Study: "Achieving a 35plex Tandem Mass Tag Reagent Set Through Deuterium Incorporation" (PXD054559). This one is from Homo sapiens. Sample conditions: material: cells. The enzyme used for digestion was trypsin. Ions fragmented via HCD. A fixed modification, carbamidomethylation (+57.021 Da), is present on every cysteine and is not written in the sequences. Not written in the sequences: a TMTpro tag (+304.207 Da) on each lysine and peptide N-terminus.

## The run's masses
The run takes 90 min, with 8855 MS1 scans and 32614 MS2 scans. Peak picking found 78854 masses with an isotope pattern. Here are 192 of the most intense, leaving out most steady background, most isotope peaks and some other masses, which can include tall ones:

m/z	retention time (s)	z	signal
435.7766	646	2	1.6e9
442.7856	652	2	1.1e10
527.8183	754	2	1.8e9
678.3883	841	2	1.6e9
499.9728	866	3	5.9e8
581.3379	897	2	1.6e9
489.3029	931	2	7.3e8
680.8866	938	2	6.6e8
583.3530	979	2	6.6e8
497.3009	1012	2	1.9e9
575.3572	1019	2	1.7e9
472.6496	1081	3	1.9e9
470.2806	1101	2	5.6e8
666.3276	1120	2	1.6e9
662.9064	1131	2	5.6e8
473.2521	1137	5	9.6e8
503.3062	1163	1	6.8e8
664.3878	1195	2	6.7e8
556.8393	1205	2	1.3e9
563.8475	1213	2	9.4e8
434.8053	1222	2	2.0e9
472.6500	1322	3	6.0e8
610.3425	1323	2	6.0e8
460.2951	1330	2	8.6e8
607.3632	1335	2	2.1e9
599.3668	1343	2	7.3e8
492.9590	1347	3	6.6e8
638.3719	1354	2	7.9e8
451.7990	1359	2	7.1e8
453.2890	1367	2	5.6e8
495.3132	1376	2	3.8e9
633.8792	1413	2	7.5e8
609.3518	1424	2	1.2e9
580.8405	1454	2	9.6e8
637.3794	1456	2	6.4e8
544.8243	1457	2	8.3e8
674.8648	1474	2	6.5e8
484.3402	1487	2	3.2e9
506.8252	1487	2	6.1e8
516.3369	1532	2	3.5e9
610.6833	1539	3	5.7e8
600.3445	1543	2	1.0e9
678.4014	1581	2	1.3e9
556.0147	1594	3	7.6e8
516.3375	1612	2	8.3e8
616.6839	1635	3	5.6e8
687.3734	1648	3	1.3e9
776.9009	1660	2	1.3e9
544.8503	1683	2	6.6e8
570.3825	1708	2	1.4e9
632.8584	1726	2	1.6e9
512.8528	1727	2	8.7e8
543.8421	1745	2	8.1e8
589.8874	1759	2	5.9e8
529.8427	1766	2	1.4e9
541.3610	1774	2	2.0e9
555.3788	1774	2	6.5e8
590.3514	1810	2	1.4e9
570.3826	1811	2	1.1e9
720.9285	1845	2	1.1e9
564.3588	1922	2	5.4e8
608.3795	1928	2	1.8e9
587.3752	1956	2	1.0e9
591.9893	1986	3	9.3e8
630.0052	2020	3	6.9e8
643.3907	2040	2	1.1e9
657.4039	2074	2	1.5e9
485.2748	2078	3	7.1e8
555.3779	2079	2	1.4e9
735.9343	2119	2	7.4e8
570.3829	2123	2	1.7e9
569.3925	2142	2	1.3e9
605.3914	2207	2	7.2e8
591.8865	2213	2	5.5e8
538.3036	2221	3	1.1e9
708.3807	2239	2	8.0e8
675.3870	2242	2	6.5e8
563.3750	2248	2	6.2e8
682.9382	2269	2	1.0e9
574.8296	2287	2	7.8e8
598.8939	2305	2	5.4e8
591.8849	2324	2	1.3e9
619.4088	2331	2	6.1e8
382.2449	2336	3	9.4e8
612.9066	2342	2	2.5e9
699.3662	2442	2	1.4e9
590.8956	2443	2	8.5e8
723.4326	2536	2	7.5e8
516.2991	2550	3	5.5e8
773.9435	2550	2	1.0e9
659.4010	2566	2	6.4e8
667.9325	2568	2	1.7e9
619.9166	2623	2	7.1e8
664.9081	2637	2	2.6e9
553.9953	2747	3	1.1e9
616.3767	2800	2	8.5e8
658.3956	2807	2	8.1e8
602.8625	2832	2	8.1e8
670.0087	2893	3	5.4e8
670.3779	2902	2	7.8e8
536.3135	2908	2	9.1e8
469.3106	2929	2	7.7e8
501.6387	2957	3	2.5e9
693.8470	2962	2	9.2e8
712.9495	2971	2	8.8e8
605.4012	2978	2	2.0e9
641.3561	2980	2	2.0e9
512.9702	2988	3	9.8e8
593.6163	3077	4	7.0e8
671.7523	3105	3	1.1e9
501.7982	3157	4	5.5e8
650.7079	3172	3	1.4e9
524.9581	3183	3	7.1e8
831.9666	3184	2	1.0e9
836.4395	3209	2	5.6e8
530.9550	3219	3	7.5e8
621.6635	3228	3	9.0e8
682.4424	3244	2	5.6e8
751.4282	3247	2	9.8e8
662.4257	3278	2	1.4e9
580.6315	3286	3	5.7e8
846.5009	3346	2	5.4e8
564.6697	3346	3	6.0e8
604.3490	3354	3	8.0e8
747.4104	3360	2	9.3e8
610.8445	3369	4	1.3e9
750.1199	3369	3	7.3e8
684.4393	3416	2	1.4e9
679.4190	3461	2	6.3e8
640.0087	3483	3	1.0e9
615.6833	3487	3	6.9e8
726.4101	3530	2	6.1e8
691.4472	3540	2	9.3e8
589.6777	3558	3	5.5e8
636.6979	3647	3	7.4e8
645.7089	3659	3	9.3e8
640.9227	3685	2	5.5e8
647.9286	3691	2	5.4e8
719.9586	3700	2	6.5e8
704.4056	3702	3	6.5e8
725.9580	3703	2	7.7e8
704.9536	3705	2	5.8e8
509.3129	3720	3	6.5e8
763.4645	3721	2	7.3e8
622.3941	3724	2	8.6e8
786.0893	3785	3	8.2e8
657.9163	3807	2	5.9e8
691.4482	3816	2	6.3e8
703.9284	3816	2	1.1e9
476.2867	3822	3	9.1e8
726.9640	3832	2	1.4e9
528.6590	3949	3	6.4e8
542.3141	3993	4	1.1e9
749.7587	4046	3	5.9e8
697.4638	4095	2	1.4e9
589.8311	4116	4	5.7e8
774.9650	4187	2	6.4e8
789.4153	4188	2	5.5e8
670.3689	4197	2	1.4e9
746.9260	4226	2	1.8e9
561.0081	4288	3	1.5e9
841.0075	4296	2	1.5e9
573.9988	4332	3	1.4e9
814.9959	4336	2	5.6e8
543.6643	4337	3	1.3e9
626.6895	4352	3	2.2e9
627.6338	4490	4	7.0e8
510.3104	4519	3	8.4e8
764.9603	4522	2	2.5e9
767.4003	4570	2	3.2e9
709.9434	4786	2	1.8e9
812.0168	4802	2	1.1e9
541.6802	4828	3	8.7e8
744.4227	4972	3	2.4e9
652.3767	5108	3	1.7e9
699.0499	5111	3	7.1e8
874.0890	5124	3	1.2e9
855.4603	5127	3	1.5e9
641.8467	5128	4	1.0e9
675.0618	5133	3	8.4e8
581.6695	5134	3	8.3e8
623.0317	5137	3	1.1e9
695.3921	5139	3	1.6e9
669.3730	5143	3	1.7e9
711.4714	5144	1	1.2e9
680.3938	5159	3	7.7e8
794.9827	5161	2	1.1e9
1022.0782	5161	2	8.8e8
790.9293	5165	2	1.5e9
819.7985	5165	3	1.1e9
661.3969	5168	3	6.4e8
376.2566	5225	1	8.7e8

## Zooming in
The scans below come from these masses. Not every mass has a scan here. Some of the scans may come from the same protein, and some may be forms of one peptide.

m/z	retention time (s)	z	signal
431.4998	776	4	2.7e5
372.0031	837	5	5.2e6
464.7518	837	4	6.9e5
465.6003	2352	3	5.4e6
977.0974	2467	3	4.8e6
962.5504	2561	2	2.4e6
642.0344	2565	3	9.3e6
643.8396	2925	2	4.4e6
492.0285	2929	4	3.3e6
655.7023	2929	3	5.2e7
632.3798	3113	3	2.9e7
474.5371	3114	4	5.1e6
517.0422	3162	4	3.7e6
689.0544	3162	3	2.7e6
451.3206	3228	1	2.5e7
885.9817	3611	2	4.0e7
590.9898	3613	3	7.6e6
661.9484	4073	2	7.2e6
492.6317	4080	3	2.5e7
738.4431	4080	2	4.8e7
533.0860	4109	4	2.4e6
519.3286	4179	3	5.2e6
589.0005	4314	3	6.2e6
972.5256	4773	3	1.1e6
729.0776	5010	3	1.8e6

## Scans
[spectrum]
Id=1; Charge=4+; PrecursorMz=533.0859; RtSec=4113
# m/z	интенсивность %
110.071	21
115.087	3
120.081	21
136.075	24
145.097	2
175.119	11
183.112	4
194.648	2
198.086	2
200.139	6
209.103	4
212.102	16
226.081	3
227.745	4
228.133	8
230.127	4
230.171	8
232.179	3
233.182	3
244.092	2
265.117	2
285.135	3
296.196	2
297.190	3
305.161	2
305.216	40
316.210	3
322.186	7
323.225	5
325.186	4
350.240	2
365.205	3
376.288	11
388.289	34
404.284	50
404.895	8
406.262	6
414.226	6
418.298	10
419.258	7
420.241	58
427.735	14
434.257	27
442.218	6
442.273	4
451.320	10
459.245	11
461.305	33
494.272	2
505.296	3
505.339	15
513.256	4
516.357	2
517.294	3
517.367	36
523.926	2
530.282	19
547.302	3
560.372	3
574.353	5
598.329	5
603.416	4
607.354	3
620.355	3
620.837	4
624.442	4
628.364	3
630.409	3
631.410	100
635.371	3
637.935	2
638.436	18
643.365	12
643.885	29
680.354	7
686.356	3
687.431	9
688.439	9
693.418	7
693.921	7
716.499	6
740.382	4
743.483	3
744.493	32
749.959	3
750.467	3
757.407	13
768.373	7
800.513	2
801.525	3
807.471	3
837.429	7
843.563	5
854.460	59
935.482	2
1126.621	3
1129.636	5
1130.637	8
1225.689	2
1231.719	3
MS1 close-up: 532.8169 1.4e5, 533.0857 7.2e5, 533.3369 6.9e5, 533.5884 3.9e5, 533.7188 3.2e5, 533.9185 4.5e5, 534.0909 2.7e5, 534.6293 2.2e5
Match: VLNIVKPNIAHFR
Chance of being right: 0.99
What each peak is: 110.071 [H immonium]; 120.081 [F immonium]; 175.119 [y1]; 200.139 [internal LN-CO]; 209.103 [internal AH]; 212.102 [internal PN]; 228.133 [internal LN]; 230.127 [y3++]; 285.135 [internal HF]; 305.161 [y2-NH3]; 305.216 [intact tag]; 322.186 [y2]; 325.186 [internal PNI]; 376.288 [a1]; 404.284 [b1]; 427.735 [y7++]; 442.218 [y3-NH3]; 459.245 [y3]; 513.256 [y4-NH3]; 517.367 [b2]; 530.282 [y4]; 603.416 [a3]; 631.410 [b3]; 635.371 [y8-NH3++]; 638.436 [b6++]; 643.365 [y5]; 643.885 [y8++]; 680.354 [internal PNIAHF]; 693.418 [y9++]; 693.921 [y9++ 13C]; 716.499 [a4]; 740.382 [y6-NH3]; 744.493 [b4]; 749.959 [y10++]; 750.467 [y10++ 13C]; 757.407 [y6]; 837.429 [y7-NH3]; 843.563 [b5]; 854.460 [y7]

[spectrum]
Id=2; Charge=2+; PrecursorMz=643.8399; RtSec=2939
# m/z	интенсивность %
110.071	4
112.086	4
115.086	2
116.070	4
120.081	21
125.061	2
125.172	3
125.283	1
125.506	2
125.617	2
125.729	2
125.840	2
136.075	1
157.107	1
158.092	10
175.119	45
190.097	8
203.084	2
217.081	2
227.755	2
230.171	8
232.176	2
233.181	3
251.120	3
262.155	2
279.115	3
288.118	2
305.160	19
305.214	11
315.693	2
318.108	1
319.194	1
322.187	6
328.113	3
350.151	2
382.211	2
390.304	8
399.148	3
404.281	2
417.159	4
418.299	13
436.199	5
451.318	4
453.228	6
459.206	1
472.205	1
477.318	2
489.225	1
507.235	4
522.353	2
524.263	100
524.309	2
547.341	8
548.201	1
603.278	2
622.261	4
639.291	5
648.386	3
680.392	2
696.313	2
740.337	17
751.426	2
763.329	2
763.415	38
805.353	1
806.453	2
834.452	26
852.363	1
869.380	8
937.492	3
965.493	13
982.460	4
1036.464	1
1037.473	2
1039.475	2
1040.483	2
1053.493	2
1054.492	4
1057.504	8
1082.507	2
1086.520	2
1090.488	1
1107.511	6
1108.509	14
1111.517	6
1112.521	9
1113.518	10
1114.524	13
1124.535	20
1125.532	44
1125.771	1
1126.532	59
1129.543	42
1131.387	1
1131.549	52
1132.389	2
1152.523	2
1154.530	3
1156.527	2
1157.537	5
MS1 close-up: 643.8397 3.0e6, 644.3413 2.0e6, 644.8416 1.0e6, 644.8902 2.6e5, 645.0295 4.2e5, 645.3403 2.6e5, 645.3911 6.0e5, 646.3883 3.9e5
Match: LETDAMFR
Chance of being right: 0.99
What each peak is: 112.086 [R-NH3 immonium]; 120.081 [F immonium]; 157.107 [y1-H2O]; 158.092 [y1-NH3]; 175.119 [y1]; 203.084 [internal AM]; 217.081 [internal TD]; 251.120 [internal MF-CO]; 279.115 [internal MF]; 288.118 [internal TDA]; 305.160 [y2-NH3]; 305.214 [intact tag]; 322.187 [y2]; 350.151 [internal AMF]; 390.304 [a1]; 417.159 [internal ETDA]; 418.299 [b1]; 436.199 [y3-NH3]; 453.228 [y3]; 507.235 [y4-NH3]; 524.263 [y4]; 547.341 [b2]; 622.261 [y5-NH3]; 639.291 [y5]; 648.386 [b3]; 740.337 [y6]; 763.415 [b4]; 806.453 [a5]; 834.452 [b5]; 852.363 [y7-NH3]; 869.380 [y7]; 937.492 [a6]; 965.493 [b6]

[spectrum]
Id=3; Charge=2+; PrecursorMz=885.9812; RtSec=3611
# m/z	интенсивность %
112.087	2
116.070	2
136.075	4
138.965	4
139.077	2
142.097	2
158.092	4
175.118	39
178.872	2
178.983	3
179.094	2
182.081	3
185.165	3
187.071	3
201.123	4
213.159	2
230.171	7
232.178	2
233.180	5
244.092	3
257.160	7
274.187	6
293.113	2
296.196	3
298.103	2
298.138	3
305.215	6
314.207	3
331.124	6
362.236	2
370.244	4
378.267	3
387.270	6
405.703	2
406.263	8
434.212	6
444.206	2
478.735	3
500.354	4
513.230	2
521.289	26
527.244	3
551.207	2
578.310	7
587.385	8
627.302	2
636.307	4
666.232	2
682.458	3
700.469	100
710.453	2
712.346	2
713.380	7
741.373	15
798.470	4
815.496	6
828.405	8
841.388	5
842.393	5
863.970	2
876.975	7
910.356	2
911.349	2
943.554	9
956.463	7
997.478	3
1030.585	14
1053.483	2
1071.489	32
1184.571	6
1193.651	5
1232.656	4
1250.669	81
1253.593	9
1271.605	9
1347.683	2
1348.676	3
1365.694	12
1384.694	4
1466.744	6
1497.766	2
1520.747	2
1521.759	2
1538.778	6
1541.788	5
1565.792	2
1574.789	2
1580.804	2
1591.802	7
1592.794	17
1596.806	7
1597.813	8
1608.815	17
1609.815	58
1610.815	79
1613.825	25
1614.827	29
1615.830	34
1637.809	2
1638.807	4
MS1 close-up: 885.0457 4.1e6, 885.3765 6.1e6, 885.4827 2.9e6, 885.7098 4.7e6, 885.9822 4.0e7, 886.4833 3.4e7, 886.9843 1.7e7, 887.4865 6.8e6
Match: TDGYSGADISIIVR
Chance of being right: 0.99
What each peak is: 112.087 [R-NH3 immonium]; 136.075 [Y immonium]; 158.092 [y1-NH3]; 175.118 [y1]; 185.165 [internal IV-CO]; 187.071 [internal AD]; 201.123 [internal IS]; 213.159 [internal IV]; 244.092 [internal GAD]; 257.160 [y2-NH3]; 274.187 [y2]; 296.196 [internal ISI-H2O]; 305.215 [intact tag]; 314.207 [internal ISI]; 331.124 [internal SGAD]; 370.244 [y3-NH3]; 378.267 [a1]; 387.270 [y3]; 406.263 [b1]; 500.354 [y4]; 521.289 [b2]; 578.310 [b3]; 587.385 [y5]; 682.458 [y6-H2O]; 700.469 [y6]; 713.380 [a4]; 741.373 [b4]; 798.470 [y7-NH3]; 815.496 [y7]; 828.405 [b5]; 876.975 [p-H2O++]; 943.554 [y9]; 956.463 [b7]; 1030.585 [y10]; 1053.483 [b8-H2O]; 1071.489 [b8]; 1184.571 [b9]; 1193.651 [y11]; 1232.656 [y12-H2O]; 1250.669 [y12]; 1253.593 [b10-H2O]; 1271.605 [b10]; 1347.683 [y13-H2O]; 1348.676 [y13-NH3]; 1365.694 [y13]; 1384.694 [b11]; 1497.766 [b12]

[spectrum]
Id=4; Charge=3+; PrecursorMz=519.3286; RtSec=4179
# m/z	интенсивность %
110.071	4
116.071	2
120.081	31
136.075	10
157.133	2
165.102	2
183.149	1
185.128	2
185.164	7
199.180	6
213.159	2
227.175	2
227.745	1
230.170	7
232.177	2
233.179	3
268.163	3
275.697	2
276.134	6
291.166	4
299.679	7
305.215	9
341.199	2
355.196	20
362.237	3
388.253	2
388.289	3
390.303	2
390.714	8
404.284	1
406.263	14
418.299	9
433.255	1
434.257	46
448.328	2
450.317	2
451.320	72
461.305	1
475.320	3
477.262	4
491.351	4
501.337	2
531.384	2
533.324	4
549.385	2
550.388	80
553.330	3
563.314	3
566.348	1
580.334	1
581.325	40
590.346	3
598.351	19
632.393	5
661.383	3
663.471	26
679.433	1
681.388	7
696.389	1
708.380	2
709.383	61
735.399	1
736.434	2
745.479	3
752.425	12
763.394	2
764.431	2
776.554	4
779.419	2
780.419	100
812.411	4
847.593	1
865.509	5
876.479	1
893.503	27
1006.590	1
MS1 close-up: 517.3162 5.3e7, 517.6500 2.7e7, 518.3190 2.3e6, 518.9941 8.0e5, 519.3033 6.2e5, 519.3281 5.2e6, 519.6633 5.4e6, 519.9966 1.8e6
Match: EFQALIVK
Chance of being right: 0.99
What each peak is: 120.081 [F immonium]; 157.133 [internal AL-CO]; 185.128 [internal AL]; 185.164 [internal IV-CO]; 199.180 [internal LI-CO]; 213.159 [internal IV]; 227.175 [internal LI]; 275.697 [y2++]; 276.134 [internal FQ]; 305.215 [intact tag]; 406.263 [a1]; 434.257 [b1]; 451.320 [y1]; 550.388 [y2]; 553.330 [a2]; 563.314 [b2-H2O]; 581.325 [b2]; 663.471 [y3]; 681.388 [a3]; 709.383 [b3]; 752.425 [a4]; 763.394 [b4-NH3]; 776.554 [y4]; 780.419 [b4]; 847.593 [y5]; 865.509 [a5]; 876.479 [b5-NH3]; 893.503 [b5]; 1006.590 [b6]

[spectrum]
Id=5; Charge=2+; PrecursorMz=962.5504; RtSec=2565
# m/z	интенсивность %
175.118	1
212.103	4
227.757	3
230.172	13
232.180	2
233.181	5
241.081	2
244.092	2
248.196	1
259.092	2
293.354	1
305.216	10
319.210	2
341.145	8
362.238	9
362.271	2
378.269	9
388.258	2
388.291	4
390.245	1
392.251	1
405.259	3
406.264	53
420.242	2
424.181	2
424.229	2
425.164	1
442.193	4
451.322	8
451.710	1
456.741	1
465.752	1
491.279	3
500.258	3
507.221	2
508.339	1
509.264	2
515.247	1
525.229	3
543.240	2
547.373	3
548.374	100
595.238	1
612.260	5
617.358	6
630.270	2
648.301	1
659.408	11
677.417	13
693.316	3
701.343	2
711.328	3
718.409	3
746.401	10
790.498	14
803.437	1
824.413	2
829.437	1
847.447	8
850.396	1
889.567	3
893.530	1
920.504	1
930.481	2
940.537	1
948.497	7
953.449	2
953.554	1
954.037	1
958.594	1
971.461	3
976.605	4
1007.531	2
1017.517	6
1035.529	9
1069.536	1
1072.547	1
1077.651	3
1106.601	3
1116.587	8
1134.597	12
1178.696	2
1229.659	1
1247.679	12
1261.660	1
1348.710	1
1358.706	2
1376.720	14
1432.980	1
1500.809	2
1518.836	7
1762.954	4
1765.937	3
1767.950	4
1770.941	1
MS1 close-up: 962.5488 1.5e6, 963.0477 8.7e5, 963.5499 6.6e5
Match: TPNETTSVLEPK
Chance of being right: 0.99
What each peak is: 212.103 [internal PN]; 244.092 [internal NE]; 305.216 [intact tag]; 341.145 [internal PNE]; 378.269 [a1]; 406.264 [b1]; 442.193 [internal PNET]; 451.322 [y1]; 543.240 [internal PNETT]; 548.374 [y2]; 617.358 [b3]; 630.270 [internal PNETTS]; 659.408 [y3-H2O]; 677.417 [y3]; 718.409 [a4]; 746.401 [b4]; 790.498 [y4]; 829.437 [b5-H2O]; 847.447 [b5]; 889.567 [y5]; 920.504 [a6]; 930.481 [b6-H2O]; 948.497 [b6]; 953.554 [p-H2O++]; 954.037 [p-NH3++]; 958.594 [y6-H2O]; 976.605 [y6]; 1007.531 [a7]; 1017.517 [b7-H2O]; 1035.529 [b7]; 1077.651 [y7]; 1106.601 [a8]; 1116.587 [b8-H2O]; 1134.597 [b8]; 1178.696 [y8]; 1229.659 [b9-H2O]; 1247.679 [b9]; 1358.706 [b10-H2O]; 1376.720 [b10]; 1500.809 [y11-H2O]; 1518.836 [y11]

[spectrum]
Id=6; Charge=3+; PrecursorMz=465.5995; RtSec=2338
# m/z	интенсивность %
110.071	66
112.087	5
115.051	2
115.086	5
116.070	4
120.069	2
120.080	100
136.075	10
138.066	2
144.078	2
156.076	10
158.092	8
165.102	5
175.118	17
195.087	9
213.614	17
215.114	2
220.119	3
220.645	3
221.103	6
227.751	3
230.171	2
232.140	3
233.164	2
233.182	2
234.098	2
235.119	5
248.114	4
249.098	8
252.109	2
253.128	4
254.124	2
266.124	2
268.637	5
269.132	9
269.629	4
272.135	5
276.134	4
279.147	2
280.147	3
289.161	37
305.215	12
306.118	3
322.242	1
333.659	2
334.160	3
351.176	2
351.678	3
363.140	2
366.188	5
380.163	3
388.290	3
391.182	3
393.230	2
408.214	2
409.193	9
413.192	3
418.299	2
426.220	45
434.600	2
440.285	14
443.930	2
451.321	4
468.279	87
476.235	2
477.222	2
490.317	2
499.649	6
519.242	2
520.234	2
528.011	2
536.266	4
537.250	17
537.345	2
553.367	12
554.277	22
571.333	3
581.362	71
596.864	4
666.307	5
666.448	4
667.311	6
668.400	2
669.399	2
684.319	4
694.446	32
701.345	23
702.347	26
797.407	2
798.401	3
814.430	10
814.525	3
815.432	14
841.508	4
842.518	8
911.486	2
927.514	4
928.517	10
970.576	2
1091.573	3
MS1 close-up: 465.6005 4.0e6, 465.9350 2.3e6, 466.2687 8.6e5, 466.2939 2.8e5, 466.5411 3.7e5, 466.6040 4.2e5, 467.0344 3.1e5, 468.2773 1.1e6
Match: YILFQHGGR
Chance of being right: 0.99
What each peak is: 110.071 [H immonium]; 112.087 [R-NH3 immonium]; 115.051 [internal GG]; 120.080 [F immonium]; 136.075 [Y immonium]; 158.092 [y1-NH3]; 175.118 [y1]; 195.087 [internal HG]; 213.614 [y4++]; 215.114 [y2-NH3]; 232.140 [y2]; 252.109 [internal HGG]; 266.124 [internal QH]; 269.132 [y5-NH3++]; 272.135 [y3-NH3]; 276.134 [internal FQ]; 289.161 [y3]; 305.215 [intact tag]; 351.176 [y6++]; 409.193 [y4-NH3]; 413.192 [internal FQH]; 426.220 [y4]; 440.285 [a1]; 468.279 [b1]; 537.250 [y5-NH3]; 553.367 [a2]; 554.277 [y5]; 581.362 [b2]; 666.448 [a3]; 684.319 [y6-NH3]; 694.446 [b3]; 701.345 [y6]; 797.407 [y7-NH3]; 814.430 [y7]; 841.508 [b4]; 927.514 [y8]

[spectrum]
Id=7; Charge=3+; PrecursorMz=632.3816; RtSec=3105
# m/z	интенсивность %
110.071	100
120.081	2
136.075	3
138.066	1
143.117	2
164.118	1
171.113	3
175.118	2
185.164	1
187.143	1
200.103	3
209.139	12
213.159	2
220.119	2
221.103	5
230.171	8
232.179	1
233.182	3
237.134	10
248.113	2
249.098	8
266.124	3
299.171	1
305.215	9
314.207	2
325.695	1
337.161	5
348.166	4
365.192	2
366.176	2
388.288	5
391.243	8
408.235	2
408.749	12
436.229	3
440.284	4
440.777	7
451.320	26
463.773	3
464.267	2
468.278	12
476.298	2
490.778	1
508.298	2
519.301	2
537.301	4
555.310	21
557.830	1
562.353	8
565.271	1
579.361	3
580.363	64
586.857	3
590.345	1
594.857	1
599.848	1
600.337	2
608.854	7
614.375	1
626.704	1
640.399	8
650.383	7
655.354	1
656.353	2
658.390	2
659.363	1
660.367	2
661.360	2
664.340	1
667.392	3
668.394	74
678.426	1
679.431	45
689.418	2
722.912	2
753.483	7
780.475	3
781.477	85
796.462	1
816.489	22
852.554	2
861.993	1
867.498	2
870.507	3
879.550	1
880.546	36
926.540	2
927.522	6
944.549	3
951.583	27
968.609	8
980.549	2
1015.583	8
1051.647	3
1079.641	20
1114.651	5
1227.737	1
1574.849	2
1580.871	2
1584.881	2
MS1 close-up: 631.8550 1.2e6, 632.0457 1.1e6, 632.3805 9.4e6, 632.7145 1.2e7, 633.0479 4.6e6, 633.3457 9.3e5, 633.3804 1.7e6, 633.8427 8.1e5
Match: YSLIVAQHVEK
Chance of being right: 0.99
What each peak is: 110.071 [H immonium]; 136.075 [Y immonium]; 143.117 [internal VA-CO]; 171.113 [internal VA]; 185.164 [internal IV-CO]; 200.103 [internal AQ]; 209.139 [internal HV-CO]; 213.159 [internal IV]; 237.134 [internal HV]; 266.124 [internal QH]; 299.171 [internal VAQ]; 305.215 [intact tag]; 314.207 [internal SLI]; 337.161 [internal AQH]; 348.166 [internal HVE-H2O]; 365.192 [internal QHV]; 366.176 [internal HVE]; 408.749 [y4++]; 436.229 [internal VAQH]; 440.284 [a1]; 451.320 [y1]; 463.773 [y5-H2O++]; 464.267 [y5-NH3++]; 468.278 [b1]; 508.298 [y6++]; 537.301 [b2-H2O]; 555.310 [b2]; 557.830 [y7++]; 562.353 [y2-H2O]; 580.363 [y2]; 599.848 [b8-H2O++]; 600.337 [b8-NH3++]; 608.854 [b8++]; 614.375 [y8++]; 626.704 [p-NH3+++]; 640.399 [a3]; 650.383 [b3-H2O]; 658.390 [b9++]; 668.394 [b3]; 679.431 [y3]; 722.912 [b10++]; 753.483 [a4]; 781.477 [b4]; 816.489 [y4]; 852.554 [a5]; 880.546 [b5]; 926.540 [y5-H2O]; 927.522 [y5-NH3]; 944.549 [y5]; 951.583 [b6]; 1015.583 [y6]; 1051.647 [a7]; 1079.641 [b7]; 1114.651 [y7]; 1227.737 [y8]

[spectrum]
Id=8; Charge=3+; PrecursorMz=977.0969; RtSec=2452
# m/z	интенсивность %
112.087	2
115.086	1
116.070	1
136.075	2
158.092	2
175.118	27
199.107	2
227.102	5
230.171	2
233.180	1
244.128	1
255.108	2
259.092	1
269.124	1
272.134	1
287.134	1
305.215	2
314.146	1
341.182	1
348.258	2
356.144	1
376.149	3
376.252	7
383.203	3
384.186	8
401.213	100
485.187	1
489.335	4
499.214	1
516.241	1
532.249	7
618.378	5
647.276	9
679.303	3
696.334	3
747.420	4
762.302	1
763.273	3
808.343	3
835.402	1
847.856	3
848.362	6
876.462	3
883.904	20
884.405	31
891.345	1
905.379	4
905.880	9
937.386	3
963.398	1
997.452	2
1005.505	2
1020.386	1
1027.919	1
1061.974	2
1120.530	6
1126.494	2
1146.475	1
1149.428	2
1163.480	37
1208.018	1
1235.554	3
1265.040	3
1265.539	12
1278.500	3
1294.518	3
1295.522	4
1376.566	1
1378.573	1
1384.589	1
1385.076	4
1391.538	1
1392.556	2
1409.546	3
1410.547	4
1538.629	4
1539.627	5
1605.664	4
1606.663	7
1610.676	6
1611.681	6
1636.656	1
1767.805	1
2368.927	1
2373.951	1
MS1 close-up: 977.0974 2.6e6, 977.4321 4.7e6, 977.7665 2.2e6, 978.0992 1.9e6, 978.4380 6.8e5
Match: ALEEEEDDRPYDPEEEYDPER
Chance of being right: 0.99
What each peak is: 112.087 [R-NH3 immonium]; 136.075 [Y immonium]; 158.092 [y1-NH3]; 175.118 [y1]; 199.107 [internal PE-CO]; 227.102 [internal PE]; 259.092 [internal EE]; 272.134 [internal DR]; 287.134 [y2-NH3]; 305.215 [intact tag]; 348.258 [a1]; 356.144 [internal PEE]; 376.149 [internal PYD]; 376.252 [b1]; 383.203 [y3-H2O]; 384.186 [y3-NH3]; 401.213 [y3]; 485.187 [internal PEEE]; 489.335 [b2]; 499.214 [y4-NH3]; 516.241 [y4]; 532.249 [internal DRPY]; 618.378 [b3]; 679.303 [y5]; 696.334 [b9++]; 747.420 [b4]; 763.273 [internal PEEEYD]; 808.343 [y6]; 876.462 [b5]; 883.904 [b12++]; 884.405 [b12++ 13C]; 905.379 [y14++]; 905.880 [y14++ 13C]; 937.386 [y7]; 1005.505 [b6]; 1120.530 [b7]; 1163.480 [y9]; 1235.554 [b8]; 1265.040 [b18++]; 1278.500 [y10]; 1538.629 [y12]; 1539.627 [y12 13C]

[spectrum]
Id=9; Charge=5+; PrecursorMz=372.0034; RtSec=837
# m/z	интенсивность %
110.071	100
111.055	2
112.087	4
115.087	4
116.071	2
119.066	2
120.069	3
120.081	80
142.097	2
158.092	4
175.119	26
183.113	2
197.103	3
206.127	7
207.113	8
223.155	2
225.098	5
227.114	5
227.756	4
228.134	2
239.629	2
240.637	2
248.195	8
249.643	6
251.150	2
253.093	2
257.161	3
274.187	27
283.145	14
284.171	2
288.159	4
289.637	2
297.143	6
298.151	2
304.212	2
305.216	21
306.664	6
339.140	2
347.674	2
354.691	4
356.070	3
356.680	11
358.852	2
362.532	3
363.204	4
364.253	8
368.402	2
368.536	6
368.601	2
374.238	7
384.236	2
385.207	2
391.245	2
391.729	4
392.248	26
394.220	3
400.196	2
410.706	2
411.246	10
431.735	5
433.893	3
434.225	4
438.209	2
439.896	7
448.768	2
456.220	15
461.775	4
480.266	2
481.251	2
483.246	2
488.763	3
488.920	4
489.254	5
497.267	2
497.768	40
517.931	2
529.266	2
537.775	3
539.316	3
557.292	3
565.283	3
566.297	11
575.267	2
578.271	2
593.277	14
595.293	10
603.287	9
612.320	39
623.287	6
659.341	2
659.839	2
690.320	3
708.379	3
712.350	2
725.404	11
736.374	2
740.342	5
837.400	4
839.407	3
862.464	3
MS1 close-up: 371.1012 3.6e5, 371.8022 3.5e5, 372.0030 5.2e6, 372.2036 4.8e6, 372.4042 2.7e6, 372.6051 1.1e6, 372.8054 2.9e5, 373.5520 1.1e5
Match: SFSRPDHLNSHVR
Chance of being right: 0.99
What each peak is: 110.071 [H immonium]; 112.087 [R-NH3 immonium]; 120.081 [F immonium]; 158.092 [y1-NH3]; 175.119 [y1]; 197.103 [internal SH-CO]; 206.127 [y3++]; 223.155 [internal HL-CO]; 225.098 [internal SH]; 228.134 [internal LN]; 240.637 [y4-H2O++]; 249.643 [y4++]; 251.150 [internal HL]; 253.093 [internal DH]; 257.161 [y2-NH3]; 274.187 [y2]; 288.159 [y7+++]; 298.151 [y5-NH3++]; 305.216 [intact tag]; 306.664 [y5++]; 339.140 [internal NSH]; 354.691 [y6-NH3++]; 358.852 [y9+++]; 363.204 [y6++]; 364.253 [a1]; 368.402 [p-H2O^5]; 368.601 [p-NH3^5]; 391.729 [b4++]; 392.248 [b1]; 394.220 [y3-NH3]; 411.246 [y3]; 431.735 [y7++]; 438.209 [internal NSHV]; 439.896 [y11+++]; 456.220 [internal SRPD]; 480.266 [y4-H2O]; 481.251 [y4-NH3]; 488.763 [b6-H2O++]; 488.920 [y12+++]; 489.254 [y8++]; 497.768 [b6++]; 529.266 [y9-NH3++]; 537.775 [y9++]; 539.316 [b2]; 557.292 [b7-H2O++]; 566.297 [b7++]; 595.293 [y5-NH3]; 612.320 [y5]; 659.341 [y11++]; 659.839 [y11++ 13C]; 708.379 [y6-NH3]; 725.404 [y6]; 862.464 [y7]

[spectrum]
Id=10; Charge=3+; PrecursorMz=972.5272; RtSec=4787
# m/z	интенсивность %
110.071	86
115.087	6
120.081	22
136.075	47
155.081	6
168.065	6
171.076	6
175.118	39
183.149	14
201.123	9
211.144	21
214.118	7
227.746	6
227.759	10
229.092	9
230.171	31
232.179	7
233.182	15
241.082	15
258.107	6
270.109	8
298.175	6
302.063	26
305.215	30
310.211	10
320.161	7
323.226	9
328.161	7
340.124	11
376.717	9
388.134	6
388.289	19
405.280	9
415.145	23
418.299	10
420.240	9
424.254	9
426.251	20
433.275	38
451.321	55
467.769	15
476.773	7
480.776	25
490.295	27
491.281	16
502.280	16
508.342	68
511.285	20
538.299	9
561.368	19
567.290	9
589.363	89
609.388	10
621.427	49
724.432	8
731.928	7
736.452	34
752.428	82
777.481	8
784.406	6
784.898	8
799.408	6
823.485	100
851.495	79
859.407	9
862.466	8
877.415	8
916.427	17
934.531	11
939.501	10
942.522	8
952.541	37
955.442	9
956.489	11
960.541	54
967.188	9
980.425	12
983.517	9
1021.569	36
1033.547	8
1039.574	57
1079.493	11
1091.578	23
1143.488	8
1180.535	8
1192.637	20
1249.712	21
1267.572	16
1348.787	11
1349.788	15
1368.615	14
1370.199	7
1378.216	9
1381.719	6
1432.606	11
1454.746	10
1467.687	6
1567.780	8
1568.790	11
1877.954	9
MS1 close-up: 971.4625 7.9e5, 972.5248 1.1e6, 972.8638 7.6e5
Match: QGVYVTSPLVNNFTMHSDLGK
Chance of being right: 0.99
What each peak is: 110.071 [H immonium]; 120.081 [F immonium]; 136.075 [Y immonium]; 183.149 [internal PL-CO]; 201.123 [internal VT]; 211.144 [internal PL]; 214.118 [internal VN]; 229.092 [internal NN]; 298.175 [internal SPL]; 305.215 [intact tag]; 310.211 [internal PLV]; 320.161 [internal GVY]; 328.161 [internal VNN]; 340.124 [internal HSD]; 405.280 [a1]; 424.254 [internal PLVN]; 433.275 [b1]; 451.321 [y1]; 480.776 [y6++]; 490.295 [b2]; 508.342 [y2]; 538.299 [internal PLVNN]; 561.368 [a3]; 589.363 [b3]; 621.427 [y3]; 724.432 [a4]; 736.452 [y4]; 752.428 [b4]; 784.406 [y11++]; 823.485 [y5]; 851.495 [b5]; 934.531 [b6-H2O]; 952.541 [b6]; 960.541 [y6]; 1021.569 [b7-H2O]; 1039.574 [b7]; 1091.578 [y7]; 1192.637 [y8]; 1249.712 [b9]; 1348.787 [b10]; 1349.788 [b10 13C]; 1567.780 [y11]; 1568.790 [y11 13C]

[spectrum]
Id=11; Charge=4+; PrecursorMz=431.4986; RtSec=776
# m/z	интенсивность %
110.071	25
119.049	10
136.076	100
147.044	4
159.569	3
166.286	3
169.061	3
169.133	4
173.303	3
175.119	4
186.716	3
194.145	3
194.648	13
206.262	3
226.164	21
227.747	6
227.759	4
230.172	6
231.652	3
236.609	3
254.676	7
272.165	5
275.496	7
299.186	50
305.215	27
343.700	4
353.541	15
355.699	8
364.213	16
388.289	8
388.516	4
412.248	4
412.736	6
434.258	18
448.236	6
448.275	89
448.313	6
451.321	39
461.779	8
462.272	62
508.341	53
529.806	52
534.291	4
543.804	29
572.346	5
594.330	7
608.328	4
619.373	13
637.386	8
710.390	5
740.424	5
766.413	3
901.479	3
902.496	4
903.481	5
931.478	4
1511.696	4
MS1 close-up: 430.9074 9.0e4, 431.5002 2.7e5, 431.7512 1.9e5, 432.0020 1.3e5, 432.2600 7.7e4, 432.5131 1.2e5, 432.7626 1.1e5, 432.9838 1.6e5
Match: EHRPVYEGK
Chance of being right: 0.99
What each peak is: 110.071 [H immonium]; 136.076 [Y immonium]; 226.164 [y1++]; 254.676 [y2++]; 275.496 [b4+++]; 305.215 [intact tag]; 355.699 [b3-NH3++]; 364.213 [b3++]; 412.736 [b4++]; 434.258 [b1]; 451.321 [y1]; 462.272 [b5++]; 508.341 [y2]; 543.804 [b6++]; 608.328 [b7++]; 619.373 [y3-H2O]; 637.386 [y3]; 710.390 [b3-NH3]

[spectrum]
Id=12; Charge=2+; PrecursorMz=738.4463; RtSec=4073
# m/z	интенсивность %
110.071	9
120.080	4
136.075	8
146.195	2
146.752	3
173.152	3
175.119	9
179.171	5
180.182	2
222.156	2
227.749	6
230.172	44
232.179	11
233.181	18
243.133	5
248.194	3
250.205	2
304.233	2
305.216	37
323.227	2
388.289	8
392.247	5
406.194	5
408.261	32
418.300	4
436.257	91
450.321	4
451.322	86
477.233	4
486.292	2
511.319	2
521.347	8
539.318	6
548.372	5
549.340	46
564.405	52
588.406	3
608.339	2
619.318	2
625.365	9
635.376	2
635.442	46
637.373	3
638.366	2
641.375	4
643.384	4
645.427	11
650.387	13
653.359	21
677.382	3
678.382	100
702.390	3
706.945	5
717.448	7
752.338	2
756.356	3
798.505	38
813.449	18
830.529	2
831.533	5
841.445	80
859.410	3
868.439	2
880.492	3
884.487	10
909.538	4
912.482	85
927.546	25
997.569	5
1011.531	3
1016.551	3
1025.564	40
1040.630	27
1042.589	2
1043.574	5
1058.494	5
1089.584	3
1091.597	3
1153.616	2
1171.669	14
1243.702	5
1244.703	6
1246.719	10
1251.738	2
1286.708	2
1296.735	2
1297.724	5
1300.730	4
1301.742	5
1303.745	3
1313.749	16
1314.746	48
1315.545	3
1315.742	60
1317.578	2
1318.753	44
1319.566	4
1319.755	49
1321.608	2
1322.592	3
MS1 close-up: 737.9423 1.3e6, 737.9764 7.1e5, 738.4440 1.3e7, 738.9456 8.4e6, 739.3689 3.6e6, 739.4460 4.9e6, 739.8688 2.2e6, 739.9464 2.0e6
Match: MLEYALK
Chance of being right: 0.99
What each peak is: 136.075 [Y immonium]; 243.133 [internal LE]; 305.216 [intact tag]; 406.194 [internal LEY]; 408.261 [a1]; 436.257 [b1]; 451.322 [y1]; 477.233 [internal LEYA]; 521.347 [a2]; 549.340 [b2]; 564.405 [y2]; 635.442 [y3]; 650.387 [a3]; 678.382 [b3]; 798.505 [y4]; 813.449 [a4]; 841.445 [b4]; 884.487 [a5]; 909.538 [y5-H2O]; 912.482 [b5]; 927.546 [y5]; 997.569 [a6]; 1025.564 [b6]; 1040.630 [y6]

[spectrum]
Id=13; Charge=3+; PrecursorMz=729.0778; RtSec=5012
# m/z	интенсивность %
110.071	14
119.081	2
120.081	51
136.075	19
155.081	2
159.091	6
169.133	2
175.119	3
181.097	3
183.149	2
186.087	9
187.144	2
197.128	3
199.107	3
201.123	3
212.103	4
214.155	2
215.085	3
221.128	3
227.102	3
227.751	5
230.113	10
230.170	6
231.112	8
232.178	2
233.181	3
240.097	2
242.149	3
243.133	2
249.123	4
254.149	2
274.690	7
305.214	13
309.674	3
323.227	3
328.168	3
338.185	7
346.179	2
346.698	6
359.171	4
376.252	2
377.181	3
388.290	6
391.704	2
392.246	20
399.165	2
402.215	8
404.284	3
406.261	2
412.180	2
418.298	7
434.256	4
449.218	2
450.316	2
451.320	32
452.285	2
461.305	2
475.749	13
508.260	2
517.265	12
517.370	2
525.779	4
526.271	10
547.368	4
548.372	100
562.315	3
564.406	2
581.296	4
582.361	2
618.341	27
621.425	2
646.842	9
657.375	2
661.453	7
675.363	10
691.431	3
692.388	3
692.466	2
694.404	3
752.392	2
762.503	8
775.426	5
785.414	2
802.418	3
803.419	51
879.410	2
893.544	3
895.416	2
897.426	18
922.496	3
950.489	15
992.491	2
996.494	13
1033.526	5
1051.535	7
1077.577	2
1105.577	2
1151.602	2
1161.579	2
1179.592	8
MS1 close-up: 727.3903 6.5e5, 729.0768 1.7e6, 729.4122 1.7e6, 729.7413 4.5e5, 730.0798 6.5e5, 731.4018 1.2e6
Match: SPEGQFTQLMTLPK
Chance of being right: 0.99
What each peak is: 120.081 [F immonium]; 186.087 [internal GQ]; 199.107 [internal PE-CO]; 212.103 [internal TQ-H2O]; 214.155 [internal QL-CO]; 221.128 [internal FT-CO]; 227.102 [internal PE]; 230.113 [internal TQ]; 231.112 [internal FT-H2O]; 242.149 [internal QL]; 249.123 [internal FT]; 274.690 [y2++]; 305.214 [intact tag]; 328.168 [internal LMT-H2O]; 346.179 [internal LMT]; 359.171 [internal QFT-H2O]; 377.181 [internal QFT]; 392.246 [b1]; 412.180 [internal PEGQ]; 451.320 [y1]; 461.305 [a2]; 548.372 [y2]; 618.341 [b3]; 661.453 [y3]; 675.363 [b4]; 762.503 [y4]; 775.426 [a5]; 785.414 [b5-H2O]; 803.419 [b5]; 893.544 [y5]; 922.496 [a6]; 950.489 [b6]; 1033.526 [b7-H2O]; 1051.535 [b7]; 1151.602 [a8]; 1161.579 [b8-H2O]; 1179.592 [b8]

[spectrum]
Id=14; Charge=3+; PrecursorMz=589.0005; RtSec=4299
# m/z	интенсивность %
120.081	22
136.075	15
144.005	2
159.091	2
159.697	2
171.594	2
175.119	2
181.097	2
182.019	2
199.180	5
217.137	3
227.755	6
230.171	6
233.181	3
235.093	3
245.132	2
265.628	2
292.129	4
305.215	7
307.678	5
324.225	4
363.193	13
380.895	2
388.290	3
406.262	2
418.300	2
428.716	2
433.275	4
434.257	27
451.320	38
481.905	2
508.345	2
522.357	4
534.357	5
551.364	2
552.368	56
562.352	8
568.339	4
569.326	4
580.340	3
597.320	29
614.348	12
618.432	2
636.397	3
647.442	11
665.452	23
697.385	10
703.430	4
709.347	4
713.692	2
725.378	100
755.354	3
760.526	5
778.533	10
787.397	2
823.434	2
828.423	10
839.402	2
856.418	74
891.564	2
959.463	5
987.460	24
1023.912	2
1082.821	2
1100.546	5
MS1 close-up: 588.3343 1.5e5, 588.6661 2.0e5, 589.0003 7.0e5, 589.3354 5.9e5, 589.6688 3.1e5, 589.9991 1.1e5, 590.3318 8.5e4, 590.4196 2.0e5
Match: EYQMMLLTK
Chance of being right: 0.99
What each peak is: 136.075 [Y immonium]; 217.137 [internal ML-CO]; 245.132 [internal ML]; 292.129 [internal YQ]; 305.215 [intact tag]; 324.225 [y3-H2O++]; 406.262 [a1]; 434.257 [b1]; 451.320 [y1]; 534.357 [y2-H2O]; 552.368 [y2]; 569.326 [a2]; 597.320 [b2]; 647.442 [y3-H2O]; 665.452 [y3]; 697.385 [a3]; 725.378 [b3]; 760.526 [y4-H2O]; 778.533 [y4]; 828.423 [a4]; 856.418 [b4]; 891.564 [y5-H2O]; 959.463 [a5]; 987.460 [b5]; 1100.546 [b6]

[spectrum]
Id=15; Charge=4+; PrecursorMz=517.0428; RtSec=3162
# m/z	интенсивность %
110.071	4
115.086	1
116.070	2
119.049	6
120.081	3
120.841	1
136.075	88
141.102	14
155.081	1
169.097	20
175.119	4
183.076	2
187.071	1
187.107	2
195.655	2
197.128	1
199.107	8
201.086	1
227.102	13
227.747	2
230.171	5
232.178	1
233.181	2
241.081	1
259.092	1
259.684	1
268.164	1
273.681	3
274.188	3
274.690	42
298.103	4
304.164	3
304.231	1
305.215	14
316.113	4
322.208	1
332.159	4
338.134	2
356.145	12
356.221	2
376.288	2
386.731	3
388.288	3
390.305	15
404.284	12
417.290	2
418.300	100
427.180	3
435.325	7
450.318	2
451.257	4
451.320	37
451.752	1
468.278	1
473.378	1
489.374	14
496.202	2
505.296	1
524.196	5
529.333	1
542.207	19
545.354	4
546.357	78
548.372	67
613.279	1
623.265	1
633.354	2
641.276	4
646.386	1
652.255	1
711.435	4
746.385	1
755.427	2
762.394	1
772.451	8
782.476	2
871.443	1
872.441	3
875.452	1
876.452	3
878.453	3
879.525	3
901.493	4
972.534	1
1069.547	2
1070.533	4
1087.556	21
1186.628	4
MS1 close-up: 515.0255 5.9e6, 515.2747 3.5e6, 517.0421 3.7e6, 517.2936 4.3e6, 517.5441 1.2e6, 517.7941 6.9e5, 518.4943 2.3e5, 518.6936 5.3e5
Match: LQPEEADVPAYPK
Chance of being right: 0.99
What each peak is: 136.075 [Y immonium]; 141.102 [internal PA-CO]; 169.097 [internal PA]; 183.076 [internal EA-H2O]; 187.071 [internal AD]; 197.128 [internal VP]; 199.107 [internal PE-CO]; 201.086 [internal EA]; 227.102 [internal PE]; 241.081 [internal EE-H2O]; 259.092 [internal EE]; 268.164 [internal VPA]; 274.690 [y2++]; 298.103 [internal EAD-H2O]; 305.215 [intact tag]; 316.113 [internal EAD]; 332.159 [internal PAY]; 338.134 [internal PEE-H2O]; 356.145 [internal PEE]; 356.221 [y3++]; 390.305 [a1]; 418.300 [b1]; 427.180 [internal PEEA]; 451.320 [y1]; 529.333 [b2-NH3]; 542.207 [internal PEEAD]; 546.357 [b2]; 548.372 [y2]; 641.276 [internal PEEADV]; 711.435 [y3]; 755.427 [b4-NH3]; 772.451 [b4]; 782.476 [y4]; 879.525 [y5]; 901.493 [b5]; 972.534 [b6]; 1069.547 [b7-H2O]; 1070.533 [b7-NH3]; 1087.556 [b7]; 1186.628 [b8]

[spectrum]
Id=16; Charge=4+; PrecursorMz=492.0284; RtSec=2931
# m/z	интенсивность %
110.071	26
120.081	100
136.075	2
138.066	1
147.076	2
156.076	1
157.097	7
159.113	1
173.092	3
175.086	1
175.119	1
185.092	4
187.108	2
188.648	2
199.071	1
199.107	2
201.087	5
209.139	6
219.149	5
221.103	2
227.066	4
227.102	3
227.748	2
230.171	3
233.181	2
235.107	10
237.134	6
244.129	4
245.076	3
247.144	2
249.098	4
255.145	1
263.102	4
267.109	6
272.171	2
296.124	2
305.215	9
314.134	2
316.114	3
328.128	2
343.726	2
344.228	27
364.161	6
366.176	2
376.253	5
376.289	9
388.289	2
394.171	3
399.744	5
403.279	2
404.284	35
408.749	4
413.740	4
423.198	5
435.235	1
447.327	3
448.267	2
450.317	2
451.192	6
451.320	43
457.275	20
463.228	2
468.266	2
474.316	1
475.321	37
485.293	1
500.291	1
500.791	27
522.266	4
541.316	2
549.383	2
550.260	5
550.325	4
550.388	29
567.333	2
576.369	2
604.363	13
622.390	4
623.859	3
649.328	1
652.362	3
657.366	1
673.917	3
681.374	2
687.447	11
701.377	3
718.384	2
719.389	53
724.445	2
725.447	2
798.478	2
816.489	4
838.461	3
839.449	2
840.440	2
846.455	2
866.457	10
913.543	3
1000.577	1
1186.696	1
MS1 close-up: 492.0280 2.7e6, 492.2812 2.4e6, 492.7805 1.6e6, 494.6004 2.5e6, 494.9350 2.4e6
Match: VAEDFVSPEHVK
Chance of being right: 0.99
What each peak is: 110.071 [H immonium]; 120.081 [F immonium]; 157.097 [internal SP-CO]; 159.113 [internal VS-CO]; 173.092 [internal AE-CO]; 185.092 [internal SP]; 187.108 [internal VS]; 199.107 [internal PE-CO]; 201.087 [internal AE]; 209.139 [internal HV-CO]; 219.149 [internal FV-CO]; 227.066 [internal ED-H2O]; 227.102 [internal PE]; 235.107 [internal DF-CO]; 237.134 [internal HV]; 245.076 [internal ED]; 247.144 [internal FV]; 249.098 [internal EH-H2O]; 263.102 [internal DF]; 267.109 [internal EH]; 296.124 [internal SPE-H2O]; 305.215 [intact tag]; 314.134 [internal SPE]; 316.114 [internal AED]; 344.228 [y3++]; 364.161 [internal PEH]; 366.176 [internal EHV]; 376.289 [a1]; 399.744 [y4-H2O++]; 404.284 [b1]; 408.749 [y4++]; 447.327 [a2]; 448.267 [y5-H2O++]; 451.192 [internal SPEH]; 451.320 [y1]; 457.275 [y5++]; 463.228 [internal PEHV]; 475.321 [b2]; 500.791 [y6++]; 541.316 [y7-H2O++]; 550.325 [y7++]; 550.388 [y2]; 576.369 [a3]; 604.363 [b3]; 623.859 [y8++]; 681.374 [y9++]; 687.447 [y3]; 701.377 [b4-H2O]; 719.389 [b4]; 798.478 [y4-H2O]; 816.489 [y4]; 838.461 [a5]; 866.457 [b5]; 913.543 [y5]; 1000.577 [y6]

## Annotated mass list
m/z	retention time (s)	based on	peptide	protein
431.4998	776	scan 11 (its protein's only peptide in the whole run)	EHRPVYEGK	FMNL3 (rests on one peptide)
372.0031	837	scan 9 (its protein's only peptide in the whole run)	SFSRPDHLNSHVR	MAZ (rests on one peptide)
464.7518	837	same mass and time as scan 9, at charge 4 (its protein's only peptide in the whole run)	SFSRPDHLNSHVR	MAZ (rests on one peptide)
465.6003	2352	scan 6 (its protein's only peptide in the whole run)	YILFQHGGR	FBXO6 (rests on one peptide)
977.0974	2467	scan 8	ALEEEEDDRPYDPEEEYDPER	DIDO1
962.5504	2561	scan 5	TPNETTSVLEPK	PNISR
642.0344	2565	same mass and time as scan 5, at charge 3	TPNETTSVLEPK	PNISR
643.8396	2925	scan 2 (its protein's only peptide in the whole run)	LETDAMFR	YJU2B (rests on one peptide)
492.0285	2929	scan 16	VAEDFVSPEHVK	KDM3A (or a close relative)
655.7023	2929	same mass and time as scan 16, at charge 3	VAEDFVSPEHVK	KDM3A (or a close relative)
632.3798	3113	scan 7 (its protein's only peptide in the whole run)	YSLIVAQHVEK	GOLGA4 (rests on one peptide)
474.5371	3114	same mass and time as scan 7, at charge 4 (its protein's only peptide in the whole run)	YSLIVAQHVEK	GOLGA4 (rests on one peptide)
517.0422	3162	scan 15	LQPEEADVPAYPK	DIDO1
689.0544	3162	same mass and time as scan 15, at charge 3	LQPEEADVPAYPK	DIDO1
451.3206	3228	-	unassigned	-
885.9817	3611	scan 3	TDGYSGADISIIVR	VPS4B
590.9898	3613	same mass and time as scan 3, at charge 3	TDGYSGADISIIVR	VPS4B
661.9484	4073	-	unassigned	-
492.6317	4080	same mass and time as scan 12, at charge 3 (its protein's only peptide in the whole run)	MLEYALK	STRN3 (or a close relative) (rests on one peptide)
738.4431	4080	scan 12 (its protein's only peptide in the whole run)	MLEYALK	STRN3 (or a close relative) (rests on one peptide)
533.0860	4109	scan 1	VLNIVKPNIAHFR	TAMM41
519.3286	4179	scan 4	EFQALIVK	KDM3A
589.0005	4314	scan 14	EYQMMLLTK	PNISR
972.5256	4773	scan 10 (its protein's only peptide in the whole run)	QGVYVTSPLVNNFTMHSDLGK	VPS37A (rests on one peptide)
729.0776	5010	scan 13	SPEGQFTQLMTLPK	TAMM41

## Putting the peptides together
- Scans 1 and 13: 2 peptides of Phosphatidate cytidylyltransferase, mitochondrial (TAMM41, Q96BW9). These scans cover residues 201-213 and 240-253 of its 452 residues.
- Scans 4 and 16: 2 peptides of Lysine-specific demethylase 3A (KDM3A, Q9Y4C1). These scans cover residues 169-176 and 1260-1271 of its 1321 residues. 1 of the peptides could also come from a close relative.
- Scans 5 and 14: 2 peptides of Arginine/serine-rich protein PNISR (PNISR, Q8TF01). These scans cover residues 331-339 and 485-496 of its 805 residues.
- Scans 8 and 15: 2 peptides of Death-inducer obliterator 1 (DIDO1, Q9BTC0). These scans cover residues 1218-1230 and 1375-1395 of its 2240 residues.